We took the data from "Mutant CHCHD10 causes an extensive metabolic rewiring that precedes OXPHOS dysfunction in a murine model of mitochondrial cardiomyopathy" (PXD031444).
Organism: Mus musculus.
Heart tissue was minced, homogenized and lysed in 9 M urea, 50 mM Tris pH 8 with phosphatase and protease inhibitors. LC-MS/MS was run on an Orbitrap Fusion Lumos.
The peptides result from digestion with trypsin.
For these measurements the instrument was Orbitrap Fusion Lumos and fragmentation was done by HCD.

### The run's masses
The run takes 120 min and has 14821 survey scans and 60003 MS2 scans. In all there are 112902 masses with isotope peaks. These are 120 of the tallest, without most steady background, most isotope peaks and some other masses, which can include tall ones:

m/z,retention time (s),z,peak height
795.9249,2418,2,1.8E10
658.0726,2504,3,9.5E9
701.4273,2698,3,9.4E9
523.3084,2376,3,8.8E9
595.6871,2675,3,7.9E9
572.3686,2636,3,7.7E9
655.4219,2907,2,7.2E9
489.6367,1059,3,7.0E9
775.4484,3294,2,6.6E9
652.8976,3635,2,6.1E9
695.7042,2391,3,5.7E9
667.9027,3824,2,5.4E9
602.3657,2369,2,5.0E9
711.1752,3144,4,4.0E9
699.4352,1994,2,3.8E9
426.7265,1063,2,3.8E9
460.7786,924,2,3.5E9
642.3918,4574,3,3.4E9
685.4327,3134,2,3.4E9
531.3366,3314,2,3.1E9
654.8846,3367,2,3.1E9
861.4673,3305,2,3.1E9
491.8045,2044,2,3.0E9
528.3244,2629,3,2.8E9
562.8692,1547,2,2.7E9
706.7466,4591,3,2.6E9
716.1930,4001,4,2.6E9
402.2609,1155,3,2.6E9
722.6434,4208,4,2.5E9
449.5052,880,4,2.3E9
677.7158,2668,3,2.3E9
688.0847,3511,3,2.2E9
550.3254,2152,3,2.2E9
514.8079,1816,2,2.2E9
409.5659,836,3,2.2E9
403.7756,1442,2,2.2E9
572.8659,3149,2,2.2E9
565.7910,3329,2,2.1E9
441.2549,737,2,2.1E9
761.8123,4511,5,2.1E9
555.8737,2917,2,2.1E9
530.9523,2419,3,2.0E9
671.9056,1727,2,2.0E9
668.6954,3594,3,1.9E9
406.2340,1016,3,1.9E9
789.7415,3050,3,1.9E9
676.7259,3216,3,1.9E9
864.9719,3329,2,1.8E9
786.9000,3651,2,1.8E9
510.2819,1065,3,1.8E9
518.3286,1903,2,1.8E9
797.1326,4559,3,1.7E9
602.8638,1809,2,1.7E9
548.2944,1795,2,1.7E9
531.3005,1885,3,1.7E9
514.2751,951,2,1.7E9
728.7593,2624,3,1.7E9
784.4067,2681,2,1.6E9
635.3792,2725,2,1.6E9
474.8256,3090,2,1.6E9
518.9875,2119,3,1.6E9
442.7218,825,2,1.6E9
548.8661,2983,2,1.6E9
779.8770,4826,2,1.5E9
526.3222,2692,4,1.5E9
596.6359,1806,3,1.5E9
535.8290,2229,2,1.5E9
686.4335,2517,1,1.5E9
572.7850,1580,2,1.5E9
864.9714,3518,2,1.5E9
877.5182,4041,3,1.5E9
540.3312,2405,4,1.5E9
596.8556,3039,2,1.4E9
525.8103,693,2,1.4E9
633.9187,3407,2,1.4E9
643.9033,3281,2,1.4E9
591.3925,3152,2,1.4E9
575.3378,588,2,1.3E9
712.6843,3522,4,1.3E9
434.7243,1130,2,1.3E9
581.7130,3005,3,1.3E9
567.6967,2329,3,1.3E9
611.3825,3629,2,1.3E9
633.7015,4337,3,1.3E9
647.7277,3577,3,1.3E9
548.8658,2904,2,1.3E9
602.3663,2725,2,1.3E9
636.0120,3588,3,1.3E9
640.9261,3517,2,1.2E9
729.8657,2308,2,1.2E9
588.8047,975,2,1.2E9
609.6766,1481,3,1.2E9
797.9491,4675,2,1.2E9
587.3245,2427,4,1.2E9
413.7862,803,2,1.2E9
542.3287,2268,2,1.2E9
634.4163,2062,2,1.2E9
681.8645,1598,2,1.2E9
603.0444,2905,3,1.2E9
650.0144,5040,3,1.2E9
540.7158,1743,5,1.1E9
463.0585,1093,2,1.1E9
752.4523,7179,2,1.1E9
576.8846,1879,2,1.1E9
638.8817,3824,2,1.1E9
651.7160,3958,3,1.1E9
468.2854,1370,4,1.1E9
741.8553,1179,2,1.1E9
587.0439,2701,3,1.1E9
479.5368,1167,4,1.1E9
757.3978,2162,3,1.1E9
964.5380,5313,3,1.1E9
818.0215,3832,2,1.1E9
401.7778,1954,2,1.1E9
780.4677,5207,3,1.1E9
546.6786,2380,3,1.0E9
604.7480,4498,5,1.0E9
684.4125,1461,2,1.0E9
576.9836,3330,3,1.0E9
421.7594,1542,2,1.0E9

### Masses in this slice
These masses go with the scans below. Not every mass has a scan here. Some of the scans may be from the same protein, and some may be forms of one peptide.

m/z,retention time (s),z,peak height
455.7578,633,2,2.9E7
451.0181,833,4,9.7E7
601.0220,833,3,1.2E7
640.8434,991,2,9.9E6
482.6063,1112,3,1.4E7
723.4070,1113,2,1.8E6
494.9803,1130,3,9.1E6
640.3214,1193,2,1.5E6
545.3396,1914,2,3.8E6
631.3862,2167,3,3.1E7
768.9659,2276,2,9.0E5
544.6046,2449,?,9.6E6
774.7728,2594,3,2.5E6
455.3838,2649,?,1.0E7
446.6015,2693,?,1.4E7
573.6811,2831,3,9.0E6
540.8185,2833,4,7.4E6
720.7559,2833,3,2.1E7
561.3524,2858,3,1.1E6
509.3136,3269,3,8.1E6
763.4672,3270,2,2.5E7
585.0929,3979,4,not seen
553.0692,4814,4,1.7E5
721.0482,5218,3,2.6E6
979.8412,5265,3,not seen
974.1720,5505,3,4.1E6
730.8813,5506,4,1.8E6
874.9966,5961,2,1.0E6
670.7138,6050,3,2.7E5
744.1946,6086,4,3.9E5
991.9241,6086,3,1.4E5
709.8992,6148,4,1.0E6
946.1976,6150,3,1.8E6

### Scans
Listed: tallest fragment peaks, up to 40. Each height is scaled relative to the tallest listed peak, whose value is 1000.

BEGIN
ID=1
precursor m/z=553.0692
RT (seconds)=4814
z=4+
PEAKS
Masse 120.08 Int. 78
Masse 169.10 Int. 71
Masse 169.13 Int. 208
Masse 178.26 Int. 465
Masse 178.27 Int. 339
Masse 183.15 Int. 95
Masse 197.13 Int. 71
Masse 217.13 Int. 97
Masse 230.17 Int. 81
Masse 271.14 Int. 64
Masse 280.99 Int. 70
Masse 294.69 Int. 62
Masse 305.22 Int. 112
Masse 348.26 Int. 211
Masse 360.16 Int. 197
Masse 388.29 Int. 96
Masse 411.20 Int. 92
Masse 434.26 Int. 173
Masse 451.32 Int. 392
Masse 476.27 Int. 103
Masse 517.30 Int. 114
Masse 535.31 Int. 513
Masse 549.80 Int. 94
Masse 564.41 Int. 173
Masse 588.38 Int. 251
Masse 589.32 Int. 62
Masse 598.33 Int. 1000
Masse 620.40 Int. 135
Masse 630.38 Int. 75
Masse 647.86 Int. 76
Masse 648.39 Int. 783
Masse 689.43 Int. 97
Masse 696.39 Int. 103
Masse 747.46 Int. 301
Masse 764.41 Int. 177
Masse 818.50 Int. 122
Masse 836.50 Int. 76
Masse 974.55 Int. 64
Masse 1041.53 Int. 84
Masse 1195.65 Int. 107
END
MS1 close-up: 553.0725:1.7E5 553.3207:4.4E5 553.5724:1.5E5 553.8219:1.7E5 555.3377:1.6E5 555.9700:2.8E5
Fragment ions: 451.32 -> y1 +K(tmtpro) | 588.38 -> y2 +H | 294.69 -> y2^2 | 689.43 -> y3 +T | 836.50 -> y4 +F | 476.27 -> y5^2 +D | 549.80 -> y6^2 +F | 1195.65 -> y7 +P | 598.33 -> y7^2 | 647.86 -> y8^2 +V | 696.39 -> y9^2 +P | 434.26 -> b1 +(tmtpro)-E | 535.31 -> b2 +T | 648.39 -> b3 +I | 747.46 -> b4 +V | 818.50 -> b5 +A | 589.32 -> y7-18^2 | 517.30 -> b2-18 | 630.38 -> b3-18 | 620.40 -> a3 | 169.10 -> internal AP | 169.13 -> internal PV-28 | 197.13 -> internal PV | 360.16 -> internal PFD | 120.08 -> imm. F | 305.22 -> whole tag
Suggested sequence: (tmtpro)-ETIVAPVPFDFTHK(tmtpro) (high, 99%)
Source protein: Elongation factor G, mitochondrial (Gfm1, Q8K0D5)

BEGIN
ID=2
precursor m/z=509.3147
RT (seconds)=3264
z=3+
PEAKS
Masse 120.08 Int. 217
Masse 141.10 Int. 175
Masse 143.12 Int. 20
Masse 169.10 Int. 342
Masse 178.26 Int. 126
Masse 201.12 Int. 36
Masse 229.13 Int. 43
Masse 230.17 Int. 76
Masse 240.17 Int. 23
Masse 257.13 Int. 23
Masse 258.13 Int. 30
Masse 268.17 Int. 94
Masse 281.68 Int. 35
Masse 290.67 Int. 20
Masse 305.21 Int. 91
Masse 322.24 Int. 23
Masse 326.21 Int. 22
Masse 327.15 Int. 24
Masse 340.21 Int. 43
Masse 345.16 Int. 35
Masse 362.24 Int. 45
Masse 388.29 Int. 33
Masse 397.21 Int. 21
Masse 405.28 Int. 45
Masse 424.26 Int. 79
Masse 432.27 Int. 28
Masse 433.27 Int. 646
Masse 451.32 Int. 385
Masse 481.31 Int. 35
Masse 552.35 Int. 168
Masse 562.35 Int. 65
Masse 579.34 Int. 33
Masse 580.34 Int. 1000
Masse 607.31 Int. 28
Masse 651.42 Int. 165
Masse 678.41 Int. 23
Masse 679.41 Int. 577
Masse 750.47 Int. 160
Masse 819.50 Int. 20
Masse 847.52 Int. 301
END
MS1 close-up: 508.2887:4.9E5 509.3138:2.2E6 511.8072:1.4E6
Fragment ions: 451.32 -> y1 +K(tmtpro) | 750.47 -> y4 +AVE | 847.52 -> y5 +P | 424.26 -> y5^2 | 433.27 -> b1 +(tmtpro)-Q | 580.34 -> b2 +F | 679.41 -> b3 +V | 562.35 -> y2-18 | 281.68 -> y2-18^2 | 405.28 -> a1 | 552.35 -> a2 | 651.42 -> a3 | 141.10 -> internal PA-28 | 169.10 -> internal PA | 268.17 -> internal VPA | 397.21 -> internal PAVE | 120.08 -> imm. F | 305.21 -> whole tag
Suggested sequence: (tmtpro)-QFVPAVEK(tmtpro) (high, 99%)
Source protein: Elongation factor G, mitochondrial (Gfm1, Q8K0D5)

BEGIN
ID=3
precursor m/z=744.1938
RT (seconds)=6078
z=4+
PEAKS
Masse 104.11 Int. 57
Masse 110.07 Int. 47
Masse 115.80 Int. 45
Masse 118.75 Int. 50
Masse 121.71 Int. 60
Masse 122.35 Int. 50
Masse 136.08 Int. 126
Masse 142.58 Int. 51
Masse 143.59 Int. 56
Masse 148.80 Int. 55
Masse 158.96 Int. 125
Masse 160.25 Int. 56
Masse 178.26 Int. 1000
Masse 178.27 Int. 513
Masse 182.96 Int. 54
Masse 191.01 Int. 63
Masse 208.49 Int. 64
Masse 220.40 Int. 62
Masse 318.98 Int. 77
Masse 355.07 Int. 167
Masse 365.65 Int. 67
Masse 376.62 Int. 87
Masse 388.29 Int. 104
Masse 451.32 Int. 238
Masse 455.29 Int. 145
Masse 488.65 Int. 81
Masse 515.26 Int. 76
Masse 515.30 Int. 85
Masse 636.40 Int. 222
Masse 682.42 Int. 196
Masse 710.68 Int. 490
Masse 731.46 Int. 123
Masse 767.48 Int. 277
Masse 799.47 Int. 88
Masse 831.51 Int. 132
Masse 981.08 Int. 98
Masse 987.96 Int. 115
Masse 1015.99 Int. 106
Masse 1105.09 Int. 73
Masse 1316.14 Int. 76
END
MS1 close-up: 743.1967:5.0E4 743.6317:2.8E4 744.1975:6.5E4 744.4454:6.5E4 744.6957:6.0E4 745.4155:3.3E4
Fragment ions: 451.32 -> y1 +K(tmtpro) | 636.40 -> y3 +GQ | 799.47 -> y4 +Y | 731.46 -> b4 | 682.42 -> b7^2 +AEK(tmtpro) | 767.48 -> b9^2 +VA | 831.51 -> b10^2 +Q | 981.08 -> b13^2 +VAE | 136.08 -> imm. Y
Suggested sequence: (tmtpro)-ALIEAEK(tmtpro)VAQVAEITYGQK(tmtpro) (fairly high, 90%)
Source protein: Erlin-2 (Erlin2, Q8BFZ9)

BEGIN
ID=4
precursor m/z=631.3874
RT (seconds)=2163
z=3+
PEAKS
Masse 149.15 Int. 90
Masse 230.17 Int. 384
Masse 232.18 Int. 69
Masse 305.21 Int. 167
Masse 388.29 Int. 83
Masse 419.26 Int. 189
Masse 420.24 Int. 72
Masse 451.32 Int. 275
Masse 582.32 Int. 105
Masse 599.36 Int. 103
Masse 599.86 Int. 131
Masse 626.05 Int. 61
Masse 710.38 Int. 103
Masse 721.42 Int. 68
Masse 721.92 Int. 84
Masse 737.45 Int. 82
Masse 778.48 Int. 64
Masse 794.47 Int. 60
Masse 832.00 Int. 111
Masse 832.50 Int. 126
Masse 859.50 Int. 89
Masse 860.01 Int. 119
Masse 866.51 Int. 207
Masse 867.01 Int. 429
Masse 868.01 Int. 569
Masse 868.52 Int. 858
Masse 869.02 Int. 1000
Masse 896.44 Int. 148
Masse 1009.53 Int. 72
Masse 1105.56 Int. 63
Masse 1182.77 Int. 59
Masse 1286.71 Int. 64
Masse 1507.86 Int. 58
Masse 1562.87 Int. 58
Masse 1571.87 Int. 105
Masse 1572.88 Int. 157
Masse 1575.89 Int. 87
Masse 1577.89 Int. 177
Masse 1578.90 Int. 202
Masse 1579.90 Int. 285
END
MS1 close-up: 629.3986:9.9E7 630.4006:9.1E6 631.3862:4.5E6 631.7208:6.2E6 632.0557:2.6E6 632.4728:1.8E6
Fragment ions: 451.32 -> y1 +K(tmtpro) | 1182.77 -> y5 | 737.45 -> y7^2 +YQ | 419.26 -> b1 +(tmtpro)-N | 582.32 -> b2 +Y | 710.38 -> b3 +Q | 896.44 -> b5 +GE | 1009.53 -> b6 +L | 721.42 -> b7^2 +K(tmtpro) | 305.21 -> whole tag | 721.92 -> b7^2 M+1
Suggested sequence: (tmtpro)-NYQGELK(tmtpro)K(tmtpro) (high, 99%)
Source protein: Elongation factor G, mitochondrial (Gfm1, Q8K0D5)

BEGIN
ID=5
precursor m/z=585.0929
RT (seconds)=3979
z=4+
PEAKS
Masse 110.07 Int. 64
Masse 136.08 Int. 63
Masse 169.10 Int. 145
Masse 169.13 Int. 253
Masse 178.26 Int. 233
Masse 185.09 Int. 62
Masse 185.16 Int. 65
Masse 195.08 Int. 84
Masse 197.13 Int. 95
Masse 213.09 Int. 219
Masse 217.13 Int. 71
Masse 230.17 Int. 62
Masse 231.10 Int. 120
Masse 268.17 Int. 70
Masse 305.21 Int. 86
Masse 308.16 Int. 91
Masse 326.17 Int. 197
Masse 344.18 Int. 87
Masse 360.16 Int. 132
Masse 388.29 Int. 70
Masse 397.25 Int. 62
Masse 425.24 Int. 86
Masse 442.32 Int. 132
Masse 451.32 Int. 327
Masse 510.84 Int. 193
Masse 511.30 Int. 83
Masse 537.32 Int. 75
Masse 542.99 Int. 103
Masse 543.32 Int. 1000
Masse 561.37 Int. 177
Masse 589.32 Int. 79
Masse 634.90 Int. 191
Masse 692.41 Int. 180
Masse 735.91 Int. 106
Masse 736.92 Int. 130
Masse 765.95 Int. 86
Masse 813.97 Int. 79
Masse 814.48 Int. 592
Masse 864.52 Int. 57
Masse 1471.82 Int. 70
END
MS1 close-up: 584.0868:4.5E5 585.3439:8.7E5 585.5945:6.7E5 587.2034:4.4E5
Fragment ions: 451.32 -> y1 +K(tmtpro) | 442.32 -> y2^2 +K(tmtpro) | 510.84 -> y3^2 +H | 561.37 -> y4^2 +T | 634.90 -> y5^2 +F | 692.41 -> y6^2 +D | 765.95 -> y7^2 +F | 814.48 -> y8^2 +P | 543.32 -> y8^3 | 231.10 -> b2 +ET | 344.18 -> b3 +I | 213.09 -> b2-18 | 326.17 -> b3-18 | 425.24 -> b4-18 | 169.10 -> internal AP | 169.13 -> internal PV-28 | 197.13 -> internal PV | 268.17 -> internal VAP | 360.16 -> internal PFD | 110.07 -> imm. H | 305.21 -> whole tag
Suggested sequence: ETIVAPVPFDFTHK(tmtpro)K(tmtpro) (high, 99%)
Source protein: Elongation factor G, mitochondrial (Gfm1, Q8K0D5)

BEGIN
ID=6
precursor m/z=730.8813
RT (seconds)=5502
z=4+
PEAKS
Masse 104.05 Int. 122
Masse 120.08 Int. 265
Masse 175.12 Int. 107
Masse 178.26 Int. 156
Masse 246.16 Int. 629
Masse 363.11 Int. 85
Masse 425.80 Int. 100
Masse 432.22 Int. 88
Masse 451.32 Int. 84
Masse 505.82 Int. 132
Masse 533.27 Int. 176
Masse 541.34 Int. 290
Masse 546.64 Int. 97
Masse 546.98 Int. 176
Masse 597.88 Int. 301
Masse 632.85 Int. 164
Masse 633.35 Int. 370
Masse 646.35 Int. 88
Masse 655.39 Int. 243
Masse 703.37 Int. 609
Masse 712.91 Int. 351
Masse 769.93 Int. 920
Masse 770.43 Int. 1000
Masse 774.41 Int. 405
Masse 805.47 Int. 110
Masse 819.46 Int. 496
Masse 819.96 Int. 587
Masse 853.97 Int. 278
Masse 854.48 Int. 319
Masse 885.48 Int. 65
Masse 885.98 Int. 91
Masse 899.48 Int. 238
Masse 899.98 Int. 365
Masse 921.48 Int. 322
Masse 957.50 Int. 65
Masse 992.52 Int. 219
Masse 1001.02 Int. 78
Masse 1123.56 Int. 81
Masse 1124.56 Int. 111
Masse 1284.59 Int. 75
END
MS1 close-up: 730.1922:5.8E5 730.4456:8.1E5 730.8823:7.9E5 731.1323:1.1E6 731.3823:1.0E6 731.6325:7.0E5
Fragment ions: 175.12 -> y1 +R | 246.16 -> y2 +A | 432.22 -> y4 +AD | 533.27 -> y5 +T | 646.35 -> y6 +L | 703.37 -> y7 +G | 774.41 -> y8 +A | 921.48 -> y9 +F | 992.52 -> y10 +A | 1123.56 -> y11 +M | 425.80 -> b2^2 +(tmtpro)-K(tmtpro)I | 505.82 -> b3^2 +C(cam) | 541.34 -> b4^2 +A | 597.88 -> b5^2 +L | 655.39 -> b6^2 +D | 712.91 -> b7^2 +D | 769.93 -> b8^2 +N | 819.46 -> b9^2 +V | 899.48 -> b10^2 +C(cam) | 363.11 -> internal C(cam)MA | 104.05 -> imm. M | 120.08 -> imm. F | 770.43 -> b8^2 M+1 | 819.96 -> b9^2 M+1 | 899.98 -> b10^2 M+1 | 1124.56 -> y11 M+1
Suggested sequence: (tmtpro)-K(tmtpro)IC(cam)ALDDNVC(cam)MAFAGLTADAR (high, 99%)
Source protein: Proteasome subunit alpha type-7 (Psma7, Q9Z2U0)

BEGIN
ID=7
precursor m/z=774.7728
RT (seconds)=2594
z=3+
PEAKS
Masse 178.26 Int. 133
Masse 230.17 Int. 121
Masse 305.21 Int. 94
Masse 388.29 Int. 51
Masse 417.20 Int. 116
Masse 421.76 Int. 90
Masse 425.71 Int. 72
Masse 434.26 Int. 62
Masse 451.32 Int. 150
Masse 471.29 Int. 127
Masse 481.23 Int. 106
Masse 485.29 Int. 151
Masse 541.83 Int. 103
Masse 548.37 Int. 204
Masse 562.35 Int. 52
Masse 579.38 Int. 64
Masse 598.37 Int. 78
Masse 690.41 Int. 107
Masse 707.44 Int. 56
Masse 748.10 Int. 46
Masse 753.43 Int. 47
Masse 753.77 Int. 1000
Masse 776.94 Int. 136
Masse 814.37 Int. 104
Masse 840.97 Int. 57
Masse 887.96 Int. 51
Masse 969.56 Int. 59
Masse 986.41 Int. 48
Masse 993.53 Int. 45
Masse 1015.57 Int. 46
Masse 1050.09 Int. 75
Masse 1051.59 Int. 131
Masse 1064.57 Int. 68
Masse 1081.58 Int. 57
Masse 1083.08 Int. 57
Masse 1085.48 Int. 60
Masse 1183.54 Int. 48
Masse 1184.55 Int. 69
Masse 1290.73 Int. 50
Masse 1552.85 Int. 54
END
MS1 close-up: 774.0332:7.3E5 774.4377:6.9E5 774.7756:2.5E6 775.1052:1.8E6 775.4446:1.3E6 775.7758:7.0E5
Fragment ions: 451.32 -> y1 +K(tmtpro) | 548.37 -> y2 +P | 434.26 -> b1 +(tmtpro)-E | 814.37 -> b4 +YGC(cam) | 1184.55 -> b7 +PC(cam)I | 887.96 -> b10^2 +TGK(tmtpro) | 305.21 -> whole tag
Suggested sequence: (tmtpro)-EYGC(cam)PC(cam)ITGK(tmtpro)PK(tmtpro) (fairly high, 90%)
Source protein: Elongation factor G, mitochondrial (Gfm1, Q8K0D5)

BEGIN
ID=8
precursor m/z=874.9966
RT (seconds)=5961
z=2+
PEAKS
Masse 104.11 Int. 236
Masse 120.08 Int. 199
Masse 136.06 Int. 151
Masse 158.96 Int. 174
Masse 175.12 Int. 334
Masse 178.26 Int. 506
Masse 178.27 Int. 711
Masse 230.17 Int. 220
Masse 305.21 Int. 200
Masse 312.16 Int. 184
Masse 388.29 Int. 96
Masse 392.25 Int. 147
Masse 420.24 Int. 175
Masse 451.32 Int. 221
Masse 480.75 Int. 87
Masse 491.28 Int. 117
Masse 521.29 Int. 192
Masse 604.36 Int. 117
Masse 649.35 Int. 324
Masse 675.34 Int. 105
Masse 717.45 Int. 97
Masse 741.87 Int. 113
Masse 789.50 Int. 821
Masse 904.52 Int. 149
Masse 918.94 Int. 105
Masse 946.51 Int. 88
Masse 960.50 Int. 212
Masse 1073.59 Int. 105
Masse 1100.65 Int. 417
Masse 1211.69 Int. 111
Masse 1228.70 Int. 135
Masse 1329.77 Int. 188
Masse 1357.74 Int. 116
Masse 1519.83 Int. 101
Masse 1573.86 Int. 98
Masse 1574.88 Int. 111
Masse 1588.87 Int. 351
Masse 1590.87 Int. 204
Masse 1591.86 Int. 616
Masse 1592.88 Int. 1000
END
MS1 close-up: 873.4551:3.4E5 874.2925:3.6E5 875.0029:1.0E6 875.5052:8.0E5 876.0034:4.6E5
Fragment ions: 175.12 -> y1 +R | 789.50 -> y6 | 904.52 -> y7 +D | 1100.65 -> y9 +PV | 1228.70 -> y10 +Q | 1357.74 -> y11 +E | 392.25 -> b1 +(tmtpro)-S | 521.29 -> b2 +E | 649.35 -> b3 +Q | 960.50 -> b6 +PVD | 1073.59 -> b7 +I | 1574.88 -> b11 | 1211.69 -> y10-17 | 312.16 -> internal PVD | 120.08 -> imm. F | 305.21 -> whole tag
Suggested sequence: (tmtpro)-SEQPVDILQIFR (high, 99%)
Source protein: Protein mono-ADP-ribosyltransferase PARP4 (Parp4, E9PYK3)

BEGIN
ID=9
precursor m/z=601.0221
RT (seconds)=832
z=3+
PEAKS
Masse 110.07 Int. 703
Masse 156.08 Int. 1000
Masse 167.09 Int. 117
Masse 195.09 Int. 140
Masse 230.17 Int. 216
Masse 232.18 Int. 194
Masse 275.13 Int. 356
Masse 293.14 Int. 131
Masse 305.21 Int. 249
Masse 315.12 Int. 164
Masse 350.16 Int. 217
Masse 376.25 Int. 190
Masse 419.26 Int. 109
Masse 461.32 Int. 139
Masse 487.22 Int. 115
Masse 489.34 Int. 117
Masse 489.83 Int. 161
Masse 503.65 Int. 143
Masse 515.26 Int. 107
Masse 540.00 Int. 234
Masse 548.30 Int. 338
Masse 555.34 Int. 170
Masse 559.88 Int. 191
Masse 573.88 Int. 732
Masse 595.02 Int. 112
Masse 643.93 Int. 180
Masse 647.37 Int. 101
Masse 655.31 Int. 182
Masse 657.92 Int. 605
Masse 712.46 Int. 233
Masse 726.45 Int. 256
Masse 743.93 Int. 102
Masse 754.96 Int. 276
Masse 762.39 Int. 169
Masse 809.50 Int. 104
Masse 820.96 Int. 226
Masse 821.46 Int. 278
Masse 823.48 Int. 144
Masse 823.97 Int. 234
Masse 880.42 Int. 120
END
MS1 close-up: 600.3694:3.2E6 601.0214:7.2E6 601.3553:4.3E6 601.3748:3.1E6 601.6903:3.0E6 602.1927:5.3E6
Fragment ions: 156.08 -> y1 +H | 293.14 -> y2 +H | 350.16 -> y3 +G | 487.22 -> y4 +H | 655.31 -> y6 +PA | 880.42 -> y9 +GPA | 376.25 -> b1 +(tmtpro)-A | 489.34 -> b2 +L | 461.32 -> b3^2 +K(tmtpro) | 489.83 -> b4^2 +G | 573.88 -> b6^2 +PA | 657.92 -> b8^2 +PA | 726.45 -> b9^2 +H | 754.96 -> b10^2 +G | 275.13 -> y2-18 | 595.02 -> precursor-18^3 | 167.09 -> internal HG-28 | 195.09 -> internal HG | 110.07 -> imm. H | 305.21 -> whole tag
Suggested sequence: (tmtpro)-ALK(tmtpro)GPAPAHGHH (high, 99%)
Source protein: ATP synthase F(0) complex subunit j, mitochondrial (Atp5mj, P56379)

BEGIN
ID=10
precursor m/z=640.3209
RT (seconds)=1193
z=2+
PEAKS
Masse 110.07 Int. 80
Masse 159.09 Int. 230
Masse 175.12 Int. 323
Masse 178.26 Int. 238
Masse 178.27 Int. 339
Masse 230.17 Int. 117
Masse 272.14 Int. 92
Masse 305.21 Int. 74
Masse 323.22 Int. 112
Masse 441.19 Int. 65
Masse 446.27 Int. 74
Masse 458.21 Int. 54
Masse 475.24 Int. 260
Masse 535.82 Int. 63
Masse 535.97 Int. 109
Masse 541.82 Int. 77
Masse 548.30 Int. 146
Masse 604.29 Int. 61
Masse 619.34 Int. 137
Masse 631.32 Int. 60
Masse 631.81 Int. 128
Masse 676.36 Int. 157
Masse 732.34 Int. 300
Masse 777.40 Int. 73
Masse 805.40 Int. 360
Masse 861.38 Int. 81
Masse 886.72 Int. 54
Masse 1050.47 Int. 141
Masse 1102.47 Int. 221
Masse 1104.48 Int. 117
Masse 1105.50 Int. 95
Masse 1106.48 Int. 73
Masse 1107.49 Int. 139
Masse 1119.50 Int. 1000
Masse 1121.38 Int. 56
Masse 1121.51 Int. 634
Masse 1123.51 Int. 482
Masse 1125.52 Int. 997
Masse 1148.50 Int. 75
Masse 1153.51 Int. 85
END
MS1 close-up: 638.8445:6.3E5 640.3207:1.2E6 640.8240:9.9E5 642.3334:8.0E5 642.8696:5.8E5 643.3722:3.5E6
Fragment ions: 175.12 -> y1 +R | 475.24 -> y3 +WN | 604.29 -> y4 +E | 732.34 -> y6 +AG | 861.38 -> y7 +E | 548.30 -> b2 +(tmtpro)-NE | 619.34 -> b3 +A | 676.36 -> b4 +G | 805.40 -> b5 +E | 272.14 -> y2-17 | 458.21 -> y3-17 | 777.40 -> a5 | 631.32 -> precursor-18^2 | 631.81 -> precursor-17^2 | 159.09 -> imm. W | 305.21 -> whole tag
Suggested sequence: (tmtpro)-NEAGEWNR (high, 99%)
Source protein: Voltage-dependent L-type calcium channel subunit beta-2 (Cacnb2, Q8CC27)

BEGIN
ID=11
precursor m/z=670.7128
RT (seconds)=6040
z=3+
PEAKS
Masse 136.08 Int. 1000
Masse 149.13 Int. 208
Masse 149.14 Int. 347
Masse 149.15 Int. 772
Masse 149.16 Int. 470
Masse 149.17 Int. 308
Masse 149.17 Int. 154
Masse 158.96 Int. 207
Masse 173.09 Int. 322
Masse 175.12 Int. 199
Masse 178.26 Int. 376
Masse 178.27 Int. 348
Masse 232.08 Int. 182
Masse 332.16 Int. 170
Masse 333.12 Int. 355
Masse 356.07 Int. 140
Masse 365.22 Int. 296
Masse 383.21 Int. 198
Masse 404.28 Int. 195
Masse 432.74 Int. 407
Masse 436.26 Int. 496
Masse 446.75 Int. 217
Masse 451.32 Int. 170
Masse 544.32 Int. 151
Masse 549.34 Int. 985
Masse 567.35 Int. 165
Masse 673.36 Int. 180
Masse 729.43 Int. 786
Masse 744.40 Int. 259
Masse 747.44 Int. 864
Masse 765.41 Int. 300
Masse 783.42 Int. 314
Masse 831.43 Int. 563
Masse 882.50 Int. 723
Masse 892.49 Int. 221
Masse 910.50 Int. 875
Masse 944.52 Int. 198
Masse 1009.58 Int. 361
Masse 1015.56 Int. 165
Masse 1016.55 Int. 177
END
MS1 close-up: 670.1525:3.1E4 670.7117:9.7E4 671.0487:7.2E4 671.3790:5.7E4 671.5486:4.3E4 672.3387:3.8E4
Fragment ions: 175.12 -> y1 +R | 544.32 -> y5 | 673.36 -> y6 +E | 744.40 -> y7 +A | 831.43 -> y8 +S | 944.52 -> y9 +L | 1015.56 -> y10 +A | 404.28 -> b1 +(tmtpro)-V | 567.35 -> b2 +Y | 783.42 -> b4 +ES | 882.50 -> b5 +V | 549.34 -> b2-18 | 765.41 -> b4-18 | 136.08 -> imm. Y
Suggested sequence: (tmtpro)-VYESVLALSAEVQAAR (high, 99%)
Source protein: Claudin-5 (Cldn5, O54942)

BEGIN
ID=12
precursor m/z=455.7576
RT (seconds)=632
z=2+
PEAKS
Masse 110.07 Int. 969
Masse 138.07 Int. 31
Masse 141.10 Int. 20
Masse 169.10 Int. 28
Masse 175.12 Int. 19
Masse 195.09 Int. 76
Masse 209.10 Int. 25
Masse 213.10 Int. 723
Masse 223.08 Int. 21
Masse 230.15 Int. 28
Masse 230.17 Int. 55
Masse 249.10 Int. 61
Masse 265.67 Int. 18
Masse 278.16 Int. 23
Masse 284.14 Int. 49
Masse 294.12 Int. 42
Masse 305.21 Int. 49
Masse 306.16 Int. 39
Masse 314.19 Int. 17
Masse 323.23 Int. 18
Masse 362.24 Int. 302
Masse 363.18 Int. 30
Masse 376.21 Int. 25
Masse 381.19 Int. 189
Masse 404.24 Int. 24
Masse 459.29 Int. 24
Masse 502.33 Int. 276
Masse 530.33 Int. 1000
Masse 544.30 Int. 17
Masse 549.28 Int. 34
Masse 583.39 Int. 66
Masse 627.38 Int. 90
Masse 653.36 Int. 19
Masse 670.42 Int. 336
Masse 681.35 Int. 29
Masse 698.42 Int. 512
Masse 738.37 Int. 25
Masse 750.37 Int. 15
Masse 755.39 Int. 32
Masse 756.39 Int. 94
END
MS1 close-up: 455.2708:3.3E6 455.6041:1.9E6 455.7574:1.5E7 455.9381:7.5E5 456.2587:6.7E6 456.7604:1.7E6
Fragment ions: 213.10 -> y2 +HG | 284.14 -> y3 +A | 381.19 -> y4 +P | 549.28 -> y6 +PA | 362.24 -> b1 +(tmtpro)-G | 459.29 -> b2 +P | 530.33 -> b3 +A | 627.38 -> b4 +P | 698.42 -> b5 +A | 195.09 -> y2-18 | 363.18 -> y4-18 | 502.33 -> a3 | 670.42 -> a5 | 141.10 -> internal PA-28 | 169.10 -> internal PA | 209.10 -> internal AH | 306.16 -> internal PAH | 110.07 -> imm. H | 305.21 -> whole tag
Suggested sequence: (tmtpro)-GPAPAHG (fairly high, 95%)
Source protein: ATP synthase F(0) complex subunit j, mitochondrial (Atp5mj, P56379)

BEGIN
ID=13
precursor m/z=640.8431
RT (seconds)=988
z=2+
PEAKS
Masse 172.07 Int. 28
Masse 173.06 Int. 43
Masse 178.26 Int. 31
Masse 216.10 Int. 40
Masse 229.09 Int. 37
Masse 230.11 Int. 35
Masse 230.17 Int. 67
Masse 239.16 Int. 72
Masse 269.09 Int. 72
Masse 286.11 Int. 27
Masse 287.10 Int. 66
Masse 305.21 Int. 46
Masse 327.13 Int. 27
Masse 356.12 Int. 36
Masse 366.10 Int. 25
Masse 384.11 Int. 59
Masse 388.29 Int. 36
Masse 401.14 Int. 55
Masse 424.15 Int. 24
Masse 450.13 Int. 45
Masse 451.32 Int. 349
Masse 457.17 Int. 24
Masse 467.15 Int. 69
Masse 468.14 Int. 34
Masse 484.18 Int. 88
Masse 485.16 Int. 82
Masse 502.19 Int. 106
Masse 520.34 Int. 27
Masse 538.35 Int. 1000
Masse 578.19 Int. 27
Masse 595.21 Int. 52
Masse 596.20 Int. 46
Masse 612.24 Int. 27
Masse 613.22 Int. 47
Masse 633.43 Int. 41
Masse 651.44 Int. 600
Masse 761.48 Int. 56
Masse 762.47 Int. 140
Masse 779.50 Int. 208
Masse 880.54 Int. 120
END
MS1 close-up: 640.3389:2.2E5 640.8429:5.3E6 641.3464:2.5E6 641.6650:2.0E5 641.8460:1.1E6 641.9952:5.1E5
Fragment ions: 451.32 -> y1 +K(tmtpro) | 538.35 -> y2 +S | 651.44 -> y3 +L | 779.50 -> y4 +Q | 880.54 -> y5 +T | 173.06 -> b2 +DG | 287.10 -> b3 +N | 401.14 -> b4 +N | 502.19 -> b5 +T | 520.34 -> y2-18 | 633.43 -> y3-18 | 761.48 -> y4-18 | 762.47 -> y4-17 | 269.09 -> b3-18 | 384.11 -> b4-17 | 484.18 -> b5-18 | 485.16 -> b5-17 | 612.24 -> b6-18 | 613.22 -> b6-17 | 172.07 -> internal GN | 216.10 -> internal NT | 229.09 -> internal NN | 230.11 -> internal TQ | 286.11 -> internal GNN | 305.21 -> whole tag
Suggested sequence: DGNNTQLSK(tmtpro) (high, 99%)
Source protein: Protein S100-A11 (S100a11, P50543)

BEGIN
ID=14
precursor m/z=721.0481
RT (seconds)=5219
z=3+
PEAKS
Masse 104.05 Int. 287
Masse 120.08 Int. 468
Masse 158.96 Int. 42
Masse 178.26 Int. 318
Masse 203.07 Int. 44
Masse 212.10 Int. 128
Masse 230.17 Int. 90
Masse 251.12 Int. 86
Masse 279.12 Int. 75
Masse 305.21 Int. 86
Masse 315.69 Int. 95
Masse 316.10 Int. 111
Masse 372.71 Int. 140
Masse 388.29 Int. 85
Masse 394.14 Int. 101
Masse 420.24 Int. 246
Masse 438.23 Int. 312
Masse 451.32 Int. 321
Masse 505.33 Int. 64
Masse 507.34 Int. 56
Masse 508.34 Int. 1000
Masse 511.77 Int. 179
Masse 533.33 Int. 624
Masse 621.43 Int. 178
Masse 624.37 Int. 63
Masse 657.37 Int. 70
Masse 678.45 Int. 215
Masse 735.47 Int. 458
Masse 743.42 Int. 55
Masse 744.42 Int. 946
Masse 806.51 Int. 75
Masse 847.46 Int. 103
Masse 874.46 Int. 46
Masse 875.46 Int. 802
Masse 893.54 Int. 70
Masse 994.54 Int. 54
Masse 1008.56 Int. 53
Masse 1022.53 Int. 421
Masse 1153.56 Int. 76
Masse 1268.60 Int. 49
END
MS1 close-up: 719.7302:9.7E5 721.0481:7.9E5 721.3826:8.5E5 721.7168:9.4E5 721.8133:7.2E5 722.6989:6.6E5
Fragment ions: 451.32 -> y1 +K(tmtpro) | 508.34 -> y2 +G | 621.43 -> y3 +L | 678.45 -> y4 +G | 735.47 -> y5 +G | 806.51 -> y6 +A | 893.54 -> y7 +S | 1008.56 -> y8 +D | 420.24 -> b1 +(tmtpro)-D | 533.33 -> b2 +I | 744.42 -> b4 +PN | 875.46 -> b5 +M | 1022.53 -> b6 +F | 1268.60 -> b8 +MD | 505.33 -> a2 | 847.46 -> a5 | 994.54 -> a6 | 203.07 -> internal DS | 212.10 -> internal PN | 251.12 -> internal MF-28 | 279.12 -> internal MF | 394.14 -> internal FMD | 104.05 -> imm. M | 120.08 -> imm. F | 305.21 -> whole tag
Suggested sequence: (tmtpro)-DIPNMFMDSAGGLGK(tmtpro) (high, 99%)
Source protein: Erlin-2 (Erlin2, Q8BFZ9)

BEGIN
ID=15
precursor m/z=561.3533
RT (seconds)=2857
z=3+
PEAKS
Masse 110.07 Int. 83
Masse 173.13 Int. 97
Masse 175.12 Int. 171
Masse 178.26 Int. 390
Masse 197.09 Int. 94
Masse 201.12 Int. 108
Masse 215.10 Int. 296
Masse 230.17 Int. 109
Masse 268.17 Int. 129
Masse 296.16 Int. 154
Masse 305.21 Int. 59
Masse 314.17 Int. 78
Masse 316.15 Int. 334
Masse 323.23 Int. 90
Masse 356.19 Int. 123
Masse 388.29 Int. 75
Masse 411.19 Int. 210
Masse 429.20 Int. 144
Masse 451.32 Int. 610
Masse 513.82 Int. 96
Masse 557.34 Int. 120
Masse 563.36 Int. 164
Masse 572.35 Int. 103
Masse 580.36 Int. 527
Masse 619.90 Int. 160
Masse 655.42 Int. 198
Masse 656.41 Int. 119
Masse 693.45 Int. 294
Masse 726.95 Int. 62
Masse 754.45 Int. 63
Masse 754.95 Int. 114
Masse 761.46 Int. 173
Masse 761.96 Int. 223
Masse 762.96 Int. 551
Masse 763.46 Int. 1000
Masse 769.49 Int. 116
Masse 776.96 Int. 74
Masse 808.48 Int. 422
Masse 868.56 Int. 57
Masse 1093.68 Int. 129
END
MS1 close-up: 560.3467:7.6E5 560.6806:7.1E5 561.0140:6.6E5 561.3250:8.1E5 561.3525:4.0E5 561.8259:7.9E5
Fragment ions: 175.12 -> y1 +R | 557.34 -> y5 | 656.41 -> y6 +V | 769.49 -> y7 +L | 868.56 -> y8 +V | 1093.68 -> y10 +PQ | 513.82 -> b7^2 | 563.36 -> b8^2 +V | 619.90 -> b9^2 +L | 655.42 -> b10^2 +A | 356.19 -> y3-17 | 572.35 -> b3-17 | 305.21 -> whole tag
Suggested sequence: (tmtpro)-GRAPQVLVLAPTR (high, 99%)
Source protein: Nucleolar RNA helicase 2 (Ddx21, Q9JIK5)

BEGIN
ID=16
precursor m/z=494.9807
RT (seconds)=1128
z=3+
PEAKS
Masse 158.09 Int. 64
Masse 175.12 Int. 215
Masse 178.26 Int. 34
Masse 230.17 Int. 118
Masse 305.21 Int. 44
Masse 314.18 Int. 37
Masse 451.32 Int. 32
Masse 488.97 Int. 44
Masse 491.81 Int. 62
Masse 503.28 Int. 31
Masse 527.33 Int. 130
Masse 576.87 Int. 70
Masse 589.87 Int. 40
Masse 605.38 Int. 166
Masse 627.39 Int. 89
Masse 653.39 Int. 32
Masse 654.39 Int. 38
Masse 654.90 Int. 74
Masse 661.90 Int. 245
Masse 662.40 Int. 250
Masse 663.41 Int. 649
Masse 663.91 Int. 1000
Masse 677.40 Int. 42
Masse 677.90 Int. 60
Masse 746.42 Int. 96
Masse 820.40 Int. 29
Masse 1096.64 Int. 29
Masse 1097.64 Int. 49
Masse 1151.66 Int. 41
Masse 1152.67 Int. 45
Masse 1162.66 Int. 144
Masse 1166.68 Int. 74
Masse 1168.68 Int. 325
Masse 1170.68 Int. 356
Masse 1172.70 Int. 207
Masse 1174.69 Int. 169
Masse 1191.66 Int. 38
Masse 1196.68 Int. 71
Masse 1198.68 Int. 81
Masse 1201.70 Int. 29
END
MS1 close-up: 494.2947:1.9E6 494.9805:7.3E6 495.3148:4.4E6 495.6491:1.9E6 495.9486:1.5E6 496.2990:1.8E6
Fragment ions: 175.12 -> y1 +R | 746.42 -> y8 | 491.81 -> b4^2 | 527.33 -> b5^2 +A | 576.87 -> b6^2 +V | 605.38 -> b7^2 +G | 158.09 -> y1-17 | 314.18 -> y3-17 | 488.97 -> precursor-18^3 | 305.21 -> whole tag
Suggested sequence: (tmtpro)-K(tmtpro)GSTAVGVR (high, 99%)
Source protein: Proteasome subunit alpha type-7 (Psma7, Q9Z2U0)

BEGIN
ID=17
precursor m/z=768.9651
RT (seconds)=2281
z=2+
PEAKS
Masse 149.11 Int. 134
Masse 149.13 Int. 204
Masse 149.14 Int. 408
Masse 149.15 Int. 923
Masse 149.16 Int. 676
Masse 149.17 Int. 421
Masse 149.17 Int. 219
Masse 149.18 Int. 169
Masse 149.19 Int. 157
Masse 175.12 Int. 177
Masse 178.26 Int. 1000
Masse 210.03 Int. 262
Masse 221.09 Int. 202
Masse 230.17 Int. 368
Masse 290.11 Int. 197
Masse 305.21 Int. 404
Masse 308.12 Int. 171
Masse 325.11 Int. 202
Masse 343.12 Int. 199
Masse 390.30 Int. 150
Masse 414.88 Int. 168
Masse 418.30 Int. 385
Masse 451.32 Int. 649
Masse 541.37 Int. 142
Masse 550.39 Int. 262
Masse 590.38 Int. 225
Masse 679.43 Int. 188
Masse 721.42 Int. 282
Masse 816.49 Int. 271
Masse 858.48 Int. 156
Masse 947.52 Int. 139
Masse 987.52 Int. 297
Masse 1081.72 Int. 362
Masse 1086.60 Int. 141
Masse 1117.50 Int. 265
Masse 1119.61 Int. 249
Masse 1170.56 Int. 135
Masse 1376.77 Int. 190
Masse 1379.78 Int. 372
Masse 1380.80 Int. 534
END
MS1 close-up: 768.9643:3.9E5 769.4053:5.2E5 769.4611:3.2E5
Fragment ions: 451.32 -> y1 +K(tmtpro) | 550.39 -> y2 +V | 679.43 -> y3 +E | 816.49 -> y4 +H | 947.52 -> y5 +M | 1119.61 -> y7 +AT | 418.30 -> b1 +(tmtpro)-I | 590.38 -> b3 +AT | 721.42 -> b4 +M | 858.48 -> b5 +H | 987.52 -> b6 +E | 1086.60 -> b7 +V | 390.30 -> a1 | 305.21 -> whole tag
Suggested sequence: (tmtpro)-IATMHEVK(tmtpro) (fairly high, 90%)
Source protein: Elongation factor G, mitochondrial (Gfm1, Q8K0D5)

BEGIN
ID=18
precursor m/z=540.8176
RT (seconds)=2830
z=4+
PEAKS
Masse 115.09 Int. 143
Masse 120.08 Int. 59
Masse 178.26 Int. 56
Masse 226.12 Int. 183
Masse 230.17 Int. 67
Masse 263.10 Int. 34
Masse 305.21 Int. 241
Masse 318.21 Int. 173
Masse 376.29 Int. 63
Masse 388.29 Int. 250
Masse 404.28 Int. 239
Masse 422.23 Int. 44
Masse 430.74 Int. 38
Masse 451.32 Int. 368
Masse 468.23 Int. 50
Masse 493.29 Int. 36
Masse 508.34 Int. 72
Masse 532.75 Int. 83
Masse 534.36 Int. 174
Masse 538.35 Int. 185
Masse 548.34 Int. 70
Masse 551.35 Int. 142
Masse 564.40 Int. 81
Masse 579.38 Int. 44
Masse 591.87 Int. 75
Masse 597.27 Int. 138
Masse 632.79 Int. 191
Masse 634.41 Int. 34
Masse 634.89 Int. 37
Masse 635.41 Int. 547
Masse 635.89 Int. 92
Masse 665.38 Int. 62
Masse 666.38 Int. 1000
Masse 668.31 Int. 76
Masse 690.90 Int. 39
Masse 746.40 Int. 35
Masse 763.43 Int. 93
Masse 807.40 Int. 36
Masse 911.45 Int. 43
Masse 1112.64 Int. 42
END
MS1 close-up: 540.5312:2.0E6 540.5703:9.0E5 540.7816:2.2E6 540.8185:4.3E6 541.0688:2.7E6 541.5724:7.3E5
Fragment ions: 451.32 -> y1 +K(tmtpro) | 538.35 -> y2 +S | 635.41 -> y3 +P | 318.21 -> y3^2 | 534.36 -> y4^2 +K(tmtpro) | 591.87 -> y5^2 +D | 404.28 -> b1 +(tmtpro)-V | 551.35 -> b2 +F | 666.38 -> b3 +D | 763.43 -> b4 +P | 690.90 -> y7-17^2 | 376.29 -> a1 | 226.12 -> internal PQ | 263.10 -> internal FD | 548.34 -> internal DK(tmtpro) | 120.08 -> imm. F | 305.21 -> whole tag
Suggested sequence: (tmtpro)-VFDPQSDK(tmtpro)PSK(tmtpro) (high, 99%)
Source protein: Actin-related protein 2/3 complex subunit 3 (Arpc3, Q9JM76)

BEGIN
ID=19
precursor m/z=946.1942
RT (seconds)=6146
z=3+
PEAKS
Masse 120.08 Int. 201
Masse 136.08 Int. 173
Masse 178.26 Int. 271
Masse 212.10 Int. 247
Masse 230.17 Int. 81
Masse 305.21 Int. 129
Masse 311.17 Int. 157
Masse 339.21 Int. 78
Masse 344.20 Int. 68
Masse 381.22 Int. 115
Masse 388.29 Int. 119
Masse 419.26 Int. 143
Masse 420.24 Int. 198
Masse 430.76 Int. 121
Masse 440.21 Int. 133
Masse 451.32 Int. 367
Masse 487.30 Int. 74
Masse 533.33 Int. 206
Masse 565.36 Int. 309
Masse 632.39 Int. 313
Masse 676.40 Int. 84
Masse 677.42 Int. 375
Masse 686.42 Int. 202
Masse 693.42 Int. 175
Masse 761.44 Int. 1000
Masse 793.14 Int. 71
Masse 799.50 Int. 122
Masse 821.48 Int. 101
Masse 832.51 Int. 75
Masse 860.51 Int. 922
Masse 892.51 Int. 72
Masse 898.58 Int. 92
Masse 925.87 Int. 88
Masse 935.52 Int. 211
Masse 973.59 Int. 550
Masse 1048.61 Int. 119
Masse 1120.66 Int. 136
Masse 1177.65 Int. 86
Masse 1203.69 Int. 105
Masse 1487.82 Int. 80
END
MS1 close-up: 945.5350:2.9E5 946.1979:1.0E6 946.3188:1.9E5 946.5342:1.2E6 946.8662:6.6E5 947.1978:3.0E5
Fragment ions: 451.32 -> y1 +K(tmtpro) | 565.36 -> y2 +N | 693.42 -> y3 +Q | 821.48 -> y4 +Q | 935.52 -> y5 +N | 1048.61 -> y6 +L | 1177.65 -> y7 +E | 1487.82 -> y10 +PNV | 420.24 -> b1 +(tmtpro)-D | 533.33 -> b2 +I | 632.39 -> b3 +V | 761.44 -> b4 +E | 860.51 -> b5 +V | 973.59 -> b6 +L | 1120.66 -> b7 +F | 676.40 -> y3-17 | 1203.69 -> b8-18 | 832.51 -> a5 | 212.10 -> internal PN | 311.17 -> internal PNV | 440.21 -> internal PNVE | 120.08 -> imm. F | 305.21 -> whole tag
Suggested sequence: (tmtpro)-DIVEVLFTQPNVELNQQNK(tmtpro) (high, 99%)
Source protein: Osteoclast-stimulating factor 1 (Ostf1, Q62422)

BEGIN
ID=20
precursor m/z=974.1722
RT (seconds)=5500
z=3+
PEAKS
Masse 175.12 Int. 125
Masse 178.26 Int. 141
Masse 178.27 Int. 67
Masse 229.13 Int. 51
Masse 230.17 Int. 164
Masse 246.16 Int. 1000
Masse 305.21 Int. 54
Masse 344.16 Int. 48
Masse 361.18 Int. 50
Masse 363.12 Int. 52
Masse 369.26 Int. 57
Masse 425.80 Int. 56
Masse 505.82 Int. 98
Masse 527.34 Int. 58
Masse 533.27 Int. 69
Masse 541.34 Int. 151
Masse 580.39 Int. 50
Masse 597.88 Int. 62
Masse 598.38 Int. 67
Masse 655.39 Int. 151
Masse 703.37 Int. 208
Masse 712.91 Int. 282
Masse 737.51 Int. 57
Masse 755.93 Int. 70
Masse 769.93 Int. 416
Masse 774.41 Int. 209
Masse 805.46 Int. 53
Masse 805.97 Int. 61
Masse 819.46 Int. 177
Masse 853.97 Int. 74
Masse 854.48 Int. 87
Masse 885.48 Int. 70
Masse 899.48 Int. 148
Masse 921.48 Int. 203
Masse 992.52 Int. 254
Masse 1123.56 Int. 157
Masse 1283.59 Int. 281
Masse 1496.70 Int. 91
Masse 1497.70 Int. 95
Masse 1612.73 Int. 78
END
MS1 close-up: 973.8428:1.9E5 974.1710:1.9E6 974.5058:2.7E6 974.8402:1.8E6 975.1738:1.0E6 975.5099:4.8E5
Same neutral mass as scan 6, in a different charge state and at about the same time. The peaks in common include scan 6's y1, y2, y5, y7, y8, y9, y10 and y11.
Fragment ions: 175.12 -> y1 +R | 246.16 -> y2 +A | 361.18 -> y3 +D | 533.27 -> y5 +TA | 703.37 -> y7 +GL | 774.41 -> y8 +A | 921.48 -> y9 +F | 992.52 -> y10 +A | 1123.56 -> y11 +M | 1283.59 -> y12 +C(cam) | 1496.70 -> y14 +NV | 737.51 -> b1 +(tmtpro)-K(tmtpro) | 369.26 -> b1^2 | 425.80 -> b2^2 +I | 505.82 -> b3^2 +C(cam) | 541.34 -> b4^2 +A | 597.88 -> b5^2 +L | 655.39 -> b6^2 +D | 712.91 -> b7^2 +D | 769.93 -> b8^2 +N | 819.46 -> b9^2 +V | 899.48 -> b10^2 +C(cam) | 229.13 -> y2-17 | 344.16 -> y3-17 | 363.12 -> internal C(cam)MA | 305.21 -> whole tag | 598.38 -> b5^2 M+1 | 1497.70 -> y14 M+1
Suggested sequence: (tmtpro)-K(tmtpro)IC(cam)ALDDNVC(cam)MAFAGLTADAR (high, 99%)
Source protein: Proteasome subunit alpha type-7 (Psma7, Q9Z2U0)

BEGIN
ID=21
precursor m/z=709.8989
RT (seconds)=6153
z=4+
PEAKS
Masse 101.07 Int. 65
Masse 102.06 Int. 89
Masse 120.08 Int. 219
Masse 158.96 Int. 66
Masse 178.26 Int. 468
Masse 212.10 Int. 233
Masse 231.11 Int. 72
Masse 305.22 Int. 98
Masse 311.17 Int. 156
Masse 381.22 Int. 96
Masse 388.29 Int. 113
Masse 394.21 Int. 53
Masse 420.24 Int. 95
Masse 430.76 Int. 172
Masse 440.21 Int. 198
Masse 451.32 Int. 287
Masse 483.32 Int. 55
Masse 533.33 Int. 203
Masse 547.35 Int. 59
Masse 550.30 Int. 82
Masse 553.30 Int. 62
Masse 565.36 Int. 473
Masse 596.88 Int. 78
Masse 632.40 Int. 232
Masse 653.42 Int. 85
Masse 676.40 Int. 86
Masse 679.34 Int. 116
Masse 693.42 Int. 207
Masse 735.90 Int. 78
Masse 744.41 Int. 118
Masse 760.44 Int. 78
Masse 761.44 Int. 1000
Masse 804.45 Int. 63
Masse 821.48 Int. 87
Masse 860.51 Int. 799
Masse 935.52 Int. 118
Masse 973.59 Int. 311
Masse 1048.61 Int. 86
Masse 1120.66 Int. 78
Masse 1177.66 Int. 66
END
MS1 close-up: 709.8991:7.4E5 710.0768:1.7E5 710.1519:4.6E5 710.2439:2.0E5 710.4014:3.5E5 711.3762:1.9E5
The same neutral mass as scan 19, in a different charge state and at about the same time. Shared peaks include that scan's b7, y1, y2, y3, y4, y5, y6 and y7.
Fragment ions: 451.32 -> y1 +K(tmtpro) | 565.36 -> y2 +N | 693.42 -> y3 +Q | 821.48 -> y4 +Q | 935.52 -> y5 +N | 1048.61 -> y6 +L | 1177.66 -> y7 +E | 744.41 -> y10^2 +PNV | 420.24 -> b1 +(tmtpro)-D | 533.33 -> b2 +I | 632.40 -> b3 +V | 761.44 -> b4 +E | 860.51 -> b5 +V | 973.59 -> b6 +L | 1120.66 -> b7 +F | 676.40 -> y3-17 | 804.45 -> y4-17 | 735.90 -> y10-17^2 | 212.10 -> internal PN | 311.17 -> internal PNV | 440.21 -> internal PNVE | 553.30 -> internal PNVEL | 101.07 -> imm. Q | 102.06 -> imm. E | 120.08 -> imm. F | 305.22 -> whole tag
Suggested sequence: (tmtpro)-DIVEVLFTQPNVELNQQNK(tmtpro) (high, 99%)
Source protein: Osteoclast-stimulating factor 1 (Ostf1, Q62422)

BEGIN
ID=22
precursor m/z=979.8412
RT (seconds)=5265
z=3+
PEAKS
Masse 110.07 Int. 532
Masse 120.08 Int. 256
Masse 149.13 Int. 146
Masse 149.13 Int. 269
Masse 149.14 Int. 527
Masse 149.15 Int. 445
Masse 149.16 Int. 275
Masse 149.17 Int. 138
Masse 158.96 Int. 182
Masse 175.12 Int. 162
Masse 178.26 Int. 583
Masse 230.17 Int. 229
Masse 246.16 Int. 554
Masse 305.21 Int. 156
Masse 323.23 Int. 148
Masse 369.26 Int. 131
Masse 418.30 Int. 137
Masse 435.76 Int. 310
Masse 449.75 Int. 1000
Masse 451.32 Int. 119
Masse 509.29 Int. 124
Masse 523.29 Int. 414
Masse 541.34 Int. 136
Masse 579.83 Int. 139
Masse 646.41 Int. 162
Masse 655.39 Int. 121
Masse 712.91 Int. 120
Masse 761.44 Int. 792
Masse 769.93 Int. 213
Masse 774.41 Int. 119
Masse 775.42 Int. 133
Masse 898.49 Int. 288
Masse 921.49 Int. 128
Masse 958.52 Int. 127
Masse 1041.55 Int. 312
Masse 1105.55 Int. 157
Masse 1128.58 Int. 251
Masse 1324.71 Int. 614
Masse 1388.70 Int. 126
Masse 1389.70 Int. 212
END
Fragment ions: 175.12 -> y1 +R | 246.16 -> y2 +A | 774.41 -> y8 | 921.49 -> y9 +F | 369.26 -> b1^2 +(tmtpro)-K(tmtpro) | 541.34 -> b4^2 +IC(cam)A | 655.39 -> b6^2 +LD | 712.91 -> b7^2 +D | 769.93 -> b8^2 +N | 120.08 -> imm. F | 305.21 -> whole tag
Suggested sequence: (tmtpro)-K(tmtpro)IC(cam)ALDDNVC(cam)M(ox)AFAGLTADAR picked at isotope +1 (fairly high, 90%)
Source protein: Proteasome subunit alpha type-7 (Psma7, Q9Z2U0)

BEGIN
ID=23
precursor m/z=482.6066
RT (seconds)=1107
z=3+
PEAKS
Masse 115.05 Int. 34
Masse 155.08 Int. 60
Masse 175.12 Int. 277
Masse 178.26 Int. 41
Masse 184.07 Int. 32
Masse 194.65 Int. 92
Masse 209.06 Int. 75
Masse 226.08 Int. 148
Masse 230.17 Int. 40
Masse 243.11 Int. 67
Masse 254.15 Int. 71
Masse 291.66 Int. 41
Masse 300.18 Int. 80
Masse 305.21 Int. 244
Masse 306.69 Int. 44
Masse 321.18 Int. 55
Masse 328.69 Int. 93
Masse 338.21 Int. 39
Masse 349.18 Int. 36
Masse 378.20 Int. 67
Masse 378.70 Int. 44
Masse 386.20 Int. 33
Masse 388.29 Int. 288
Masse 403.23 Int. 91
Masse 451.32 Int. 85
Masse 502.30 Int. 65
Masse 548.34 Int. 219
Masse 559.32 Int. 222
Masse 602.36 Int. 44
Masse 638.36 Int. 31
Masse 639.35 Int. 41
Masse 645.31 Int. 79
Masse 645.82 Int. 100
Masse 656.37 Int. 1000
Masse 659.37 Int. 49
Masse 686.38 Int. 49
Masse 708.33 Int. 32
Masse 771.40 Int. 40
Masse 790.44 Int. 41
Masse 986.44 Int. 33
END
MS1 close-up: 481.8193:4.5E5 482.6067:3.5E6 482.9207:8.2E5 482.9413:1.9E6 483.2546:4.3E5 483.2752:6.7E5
Fragment ions: 175.12 -> y1 +R | 403.23 -> y3 +LD | 502.30 -> y4 +V | 559.32 -> y5 +G | 656.37 -> y6 +P | 328.69 -> y6^2 | 771.40 -> y7 +D | 386.20 -> y7^2 | 602.36 -> y8^2 +K(tmtpro) | 243.11 -> b2 +NQ | 338.21 -> b3^2 +K(tmtpro) | 790.44 -> b4 +D | 638.36 -> y6-18 | 639.35 -> y6-17 | 226.08 -> b2-17 | 155.08 -> internal PG | 254.15 -> internal PGV | 548.34 -> internal K(tmtpro)D | 305.21 -> whole tag
Suggested sequence: NQK(tmtpro)DPGVLDR (high, 99%)
Source protein: Protein S100-A11 (S100a11, P50543)

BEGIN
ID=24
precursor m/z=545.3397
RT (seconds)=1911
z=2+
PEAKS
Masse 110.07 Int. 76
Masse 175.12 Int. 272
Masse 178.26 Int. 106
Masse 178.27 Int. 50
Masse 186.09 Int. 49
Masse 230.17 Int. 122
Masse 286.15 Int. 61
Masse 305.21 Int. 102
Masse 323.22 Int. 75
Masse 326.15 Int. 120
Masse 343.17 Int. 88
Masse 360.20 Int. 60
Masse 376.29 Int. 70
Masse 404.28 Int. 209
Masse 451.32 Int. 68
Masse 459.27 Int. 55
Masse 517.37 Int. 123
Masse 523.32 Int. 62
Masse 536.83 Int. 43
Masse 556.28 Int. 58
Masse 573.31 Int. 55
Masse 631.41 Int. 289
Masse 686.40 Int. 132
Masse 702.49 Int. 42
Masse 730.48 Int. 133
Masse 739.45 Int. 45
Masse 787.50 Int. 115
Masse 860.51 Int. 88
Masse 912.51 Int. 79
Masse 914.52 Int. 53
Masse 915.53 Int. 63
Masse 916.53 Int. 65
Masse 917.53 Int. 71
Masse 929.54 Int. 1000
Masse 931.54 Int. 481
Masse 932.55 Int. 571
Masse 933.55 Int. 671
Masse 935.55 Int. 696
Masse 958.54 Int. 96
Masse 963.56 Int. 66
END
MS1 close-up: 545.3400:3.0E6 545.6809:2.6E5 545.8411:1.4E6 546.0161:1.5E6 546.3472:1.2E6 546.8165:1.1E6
Fragment ions: 175.12 -> y1 +R | 360.20 -> y3 +GQ | 459.27 -> y4 +V | 573.31 -> y5 +N | 686.40 -> y6 +I | 404.28 -> b1 +(tmtpro)-V | 517.37 -> b2 +I | 631.41 -> b3 +N | 730.48 -> b4 +V | 787.50 -> b5 +G | 286.15 -> y2-17 | 343.17 -> y3-17 | 556.28 -> y5-17 | 376.29 -> a1 | 702.49 -> a4 | 536.83 -> precursor-17^2 | 305.21 -> whole tag
Suggested sequence: (tmtpro)-VINVGQR (high, 99%)
Source protein: 6-phosphofructo-2-kinase/fructose-2,6-bisphosphatase 2 (Q8CDS6)

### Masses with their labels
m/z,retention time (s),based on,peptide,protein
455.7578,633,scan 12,(tmtpro)-GPAPAHG,Atp5mj
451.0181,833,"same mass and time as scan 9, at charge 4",(tmtpro)-ALK(tmtpro)GPAPAHGHH,Atp5mj
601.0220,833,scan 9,(tmtpro)-ALK(tmtpro)GPAPAHGHH,Atp5mj
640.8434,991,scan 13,DGNNTQLSK(tmtpro),S100a11
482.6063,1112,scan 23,NQK(tmtpro)DPGVLDR,S100a11
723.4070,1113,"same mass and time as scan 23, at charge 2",NQK(tmtpro)DPGVLDR,S100a11
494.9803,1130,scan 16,(tmtpro)-K(tmtpro)GSTAVGVR,Psma7
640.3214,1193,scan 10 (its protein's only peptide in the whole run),(tmtpro)-NEAGEWNR,Cacnb2 (rests on one peptide)
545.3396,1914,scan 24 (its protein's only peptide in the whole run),(tmtpro)-VINVGQR,"6-phosphofructo-2-kinase/fructose-2,6-bisphosphatase 2 (Q8CDS6) (rests on one peptide)"
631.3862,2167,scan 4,(tmtpro)-NYQGELK(tmtpro)K(tmtpro),Gfm1
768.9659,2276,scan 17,(tmtpro)-IATMHEVK(tmtpro),Gfm1
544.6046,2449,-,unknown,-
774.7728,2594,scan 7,(tmtpro)-EYGC(cam)PC(cam)ITGK(tmtpro)PK(tmtpro),Gfm1
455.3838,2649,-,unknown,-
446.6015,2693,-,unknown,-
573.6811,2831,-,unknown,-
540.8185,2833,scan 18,(tmtpro)-VFDPQSDK(tmtpro)PSK(tmtpro),Arpc3
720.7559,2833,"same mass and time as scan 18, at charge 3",(tmtpro)-VFDPQSDK(tmtpro)PSK(tmtpro),Arpc3
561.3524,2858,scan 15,(tmtpro)-GRAPQVLVLAPTR,Ddx21
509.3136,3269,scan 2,(tmtpro)-QFVPAVEK(tmtpro),Gfm1
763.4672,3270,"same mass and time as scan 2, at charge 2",(tmtpro)-QFVPAVEK(tmtpro),Gfm1
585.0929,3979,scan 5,ETIVAPVPFDFTHK(tmtpro)K(tmtpro),Gfm1
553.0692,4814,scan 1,(tmtpro)-ETIVAPVPFDFTHK(tmtpro),Gfm1
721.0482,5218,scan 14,(tmtpro)-DIPNMFMDSAGGLGK(tmtpro),Erlin2
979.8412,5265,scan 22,(tmtpro)-K(tmtpro)IC(cam)ALDDNVC(cam)M(ox)AFAGLTADAR picked at isotope +1,Psma7
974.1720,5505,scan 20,(tmtpro)-K(tmtpro)IC(cam)ALDDNVC(cam)MAFAGLTADAR,Psma7
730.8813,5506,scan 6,(tmtpro)-K(tmtpro)IC(cam)ALDDNVC(cam)MAFAGLTADAR,Psma7
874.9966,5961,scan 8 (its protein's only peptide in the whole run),(tmtpro)-SEQPVDILQIFR,Parp4 (rests on one peptide)
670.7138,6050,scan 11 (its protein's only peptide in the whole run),(tmtpro)-VYESVLALSAEVQAAR,Cldn5 (rests on one peptide)
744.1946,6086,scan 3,(tmtpro)-ALIEAEK(tmtpro)VAQVAEITYGQK(tmtpro),Erlin2
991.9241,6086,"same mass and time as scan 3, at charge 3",(tmtpro)-ALIEAEK(tmtpro)VAQVAEITYGQK(tmtpro),Erlin2
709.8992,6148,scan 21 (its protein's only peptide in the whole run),(tmtpro)-DIVEVLFTQPNVELNQQNK(tmtpro),Ostf1 (rests on one peptide)
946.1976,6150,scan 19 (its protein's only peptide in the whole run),(tmtpro)-DIVEVLFTQPNVELNQQNK(tmtpro),Ostf1 (rests on one peptide)

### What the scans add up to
- Scans 1, 2, 4, 5, 7 and 17: 6 peptides of Elongation factor G, mitochondrial (Gfm1, Q8K0D5). These scans cover residues 74-81, 373-380, 511-522, 527-541 and 581-588 of its 751 residues.
- Scans 3 and 14: 2 peptides of Erlin-2 (Erlin2, Q8BFZ9). These scans cover residues 214-232 and 300-314 of its 340 residues.
- Scans 6, 16, 20 and 22: 2 peptides of Proteasome subunit alpha type-7 (Psma7, Q9Z2U0). These scans cover residues 28-36 and 61-81 of its 248 residues.
- Scans 9 and 12: 2 peptides of ATP synthase F(0) complex subunit j, mitochondrial (Atp5mj, P56379). These scans cover residues 47-58 of its 58 residues.
- Scans 13 and 23: 2 peptides of Protein S100-A11 (S100a11, P50543). These scans cover residues 23-31 and 48-57 of its 98 residues.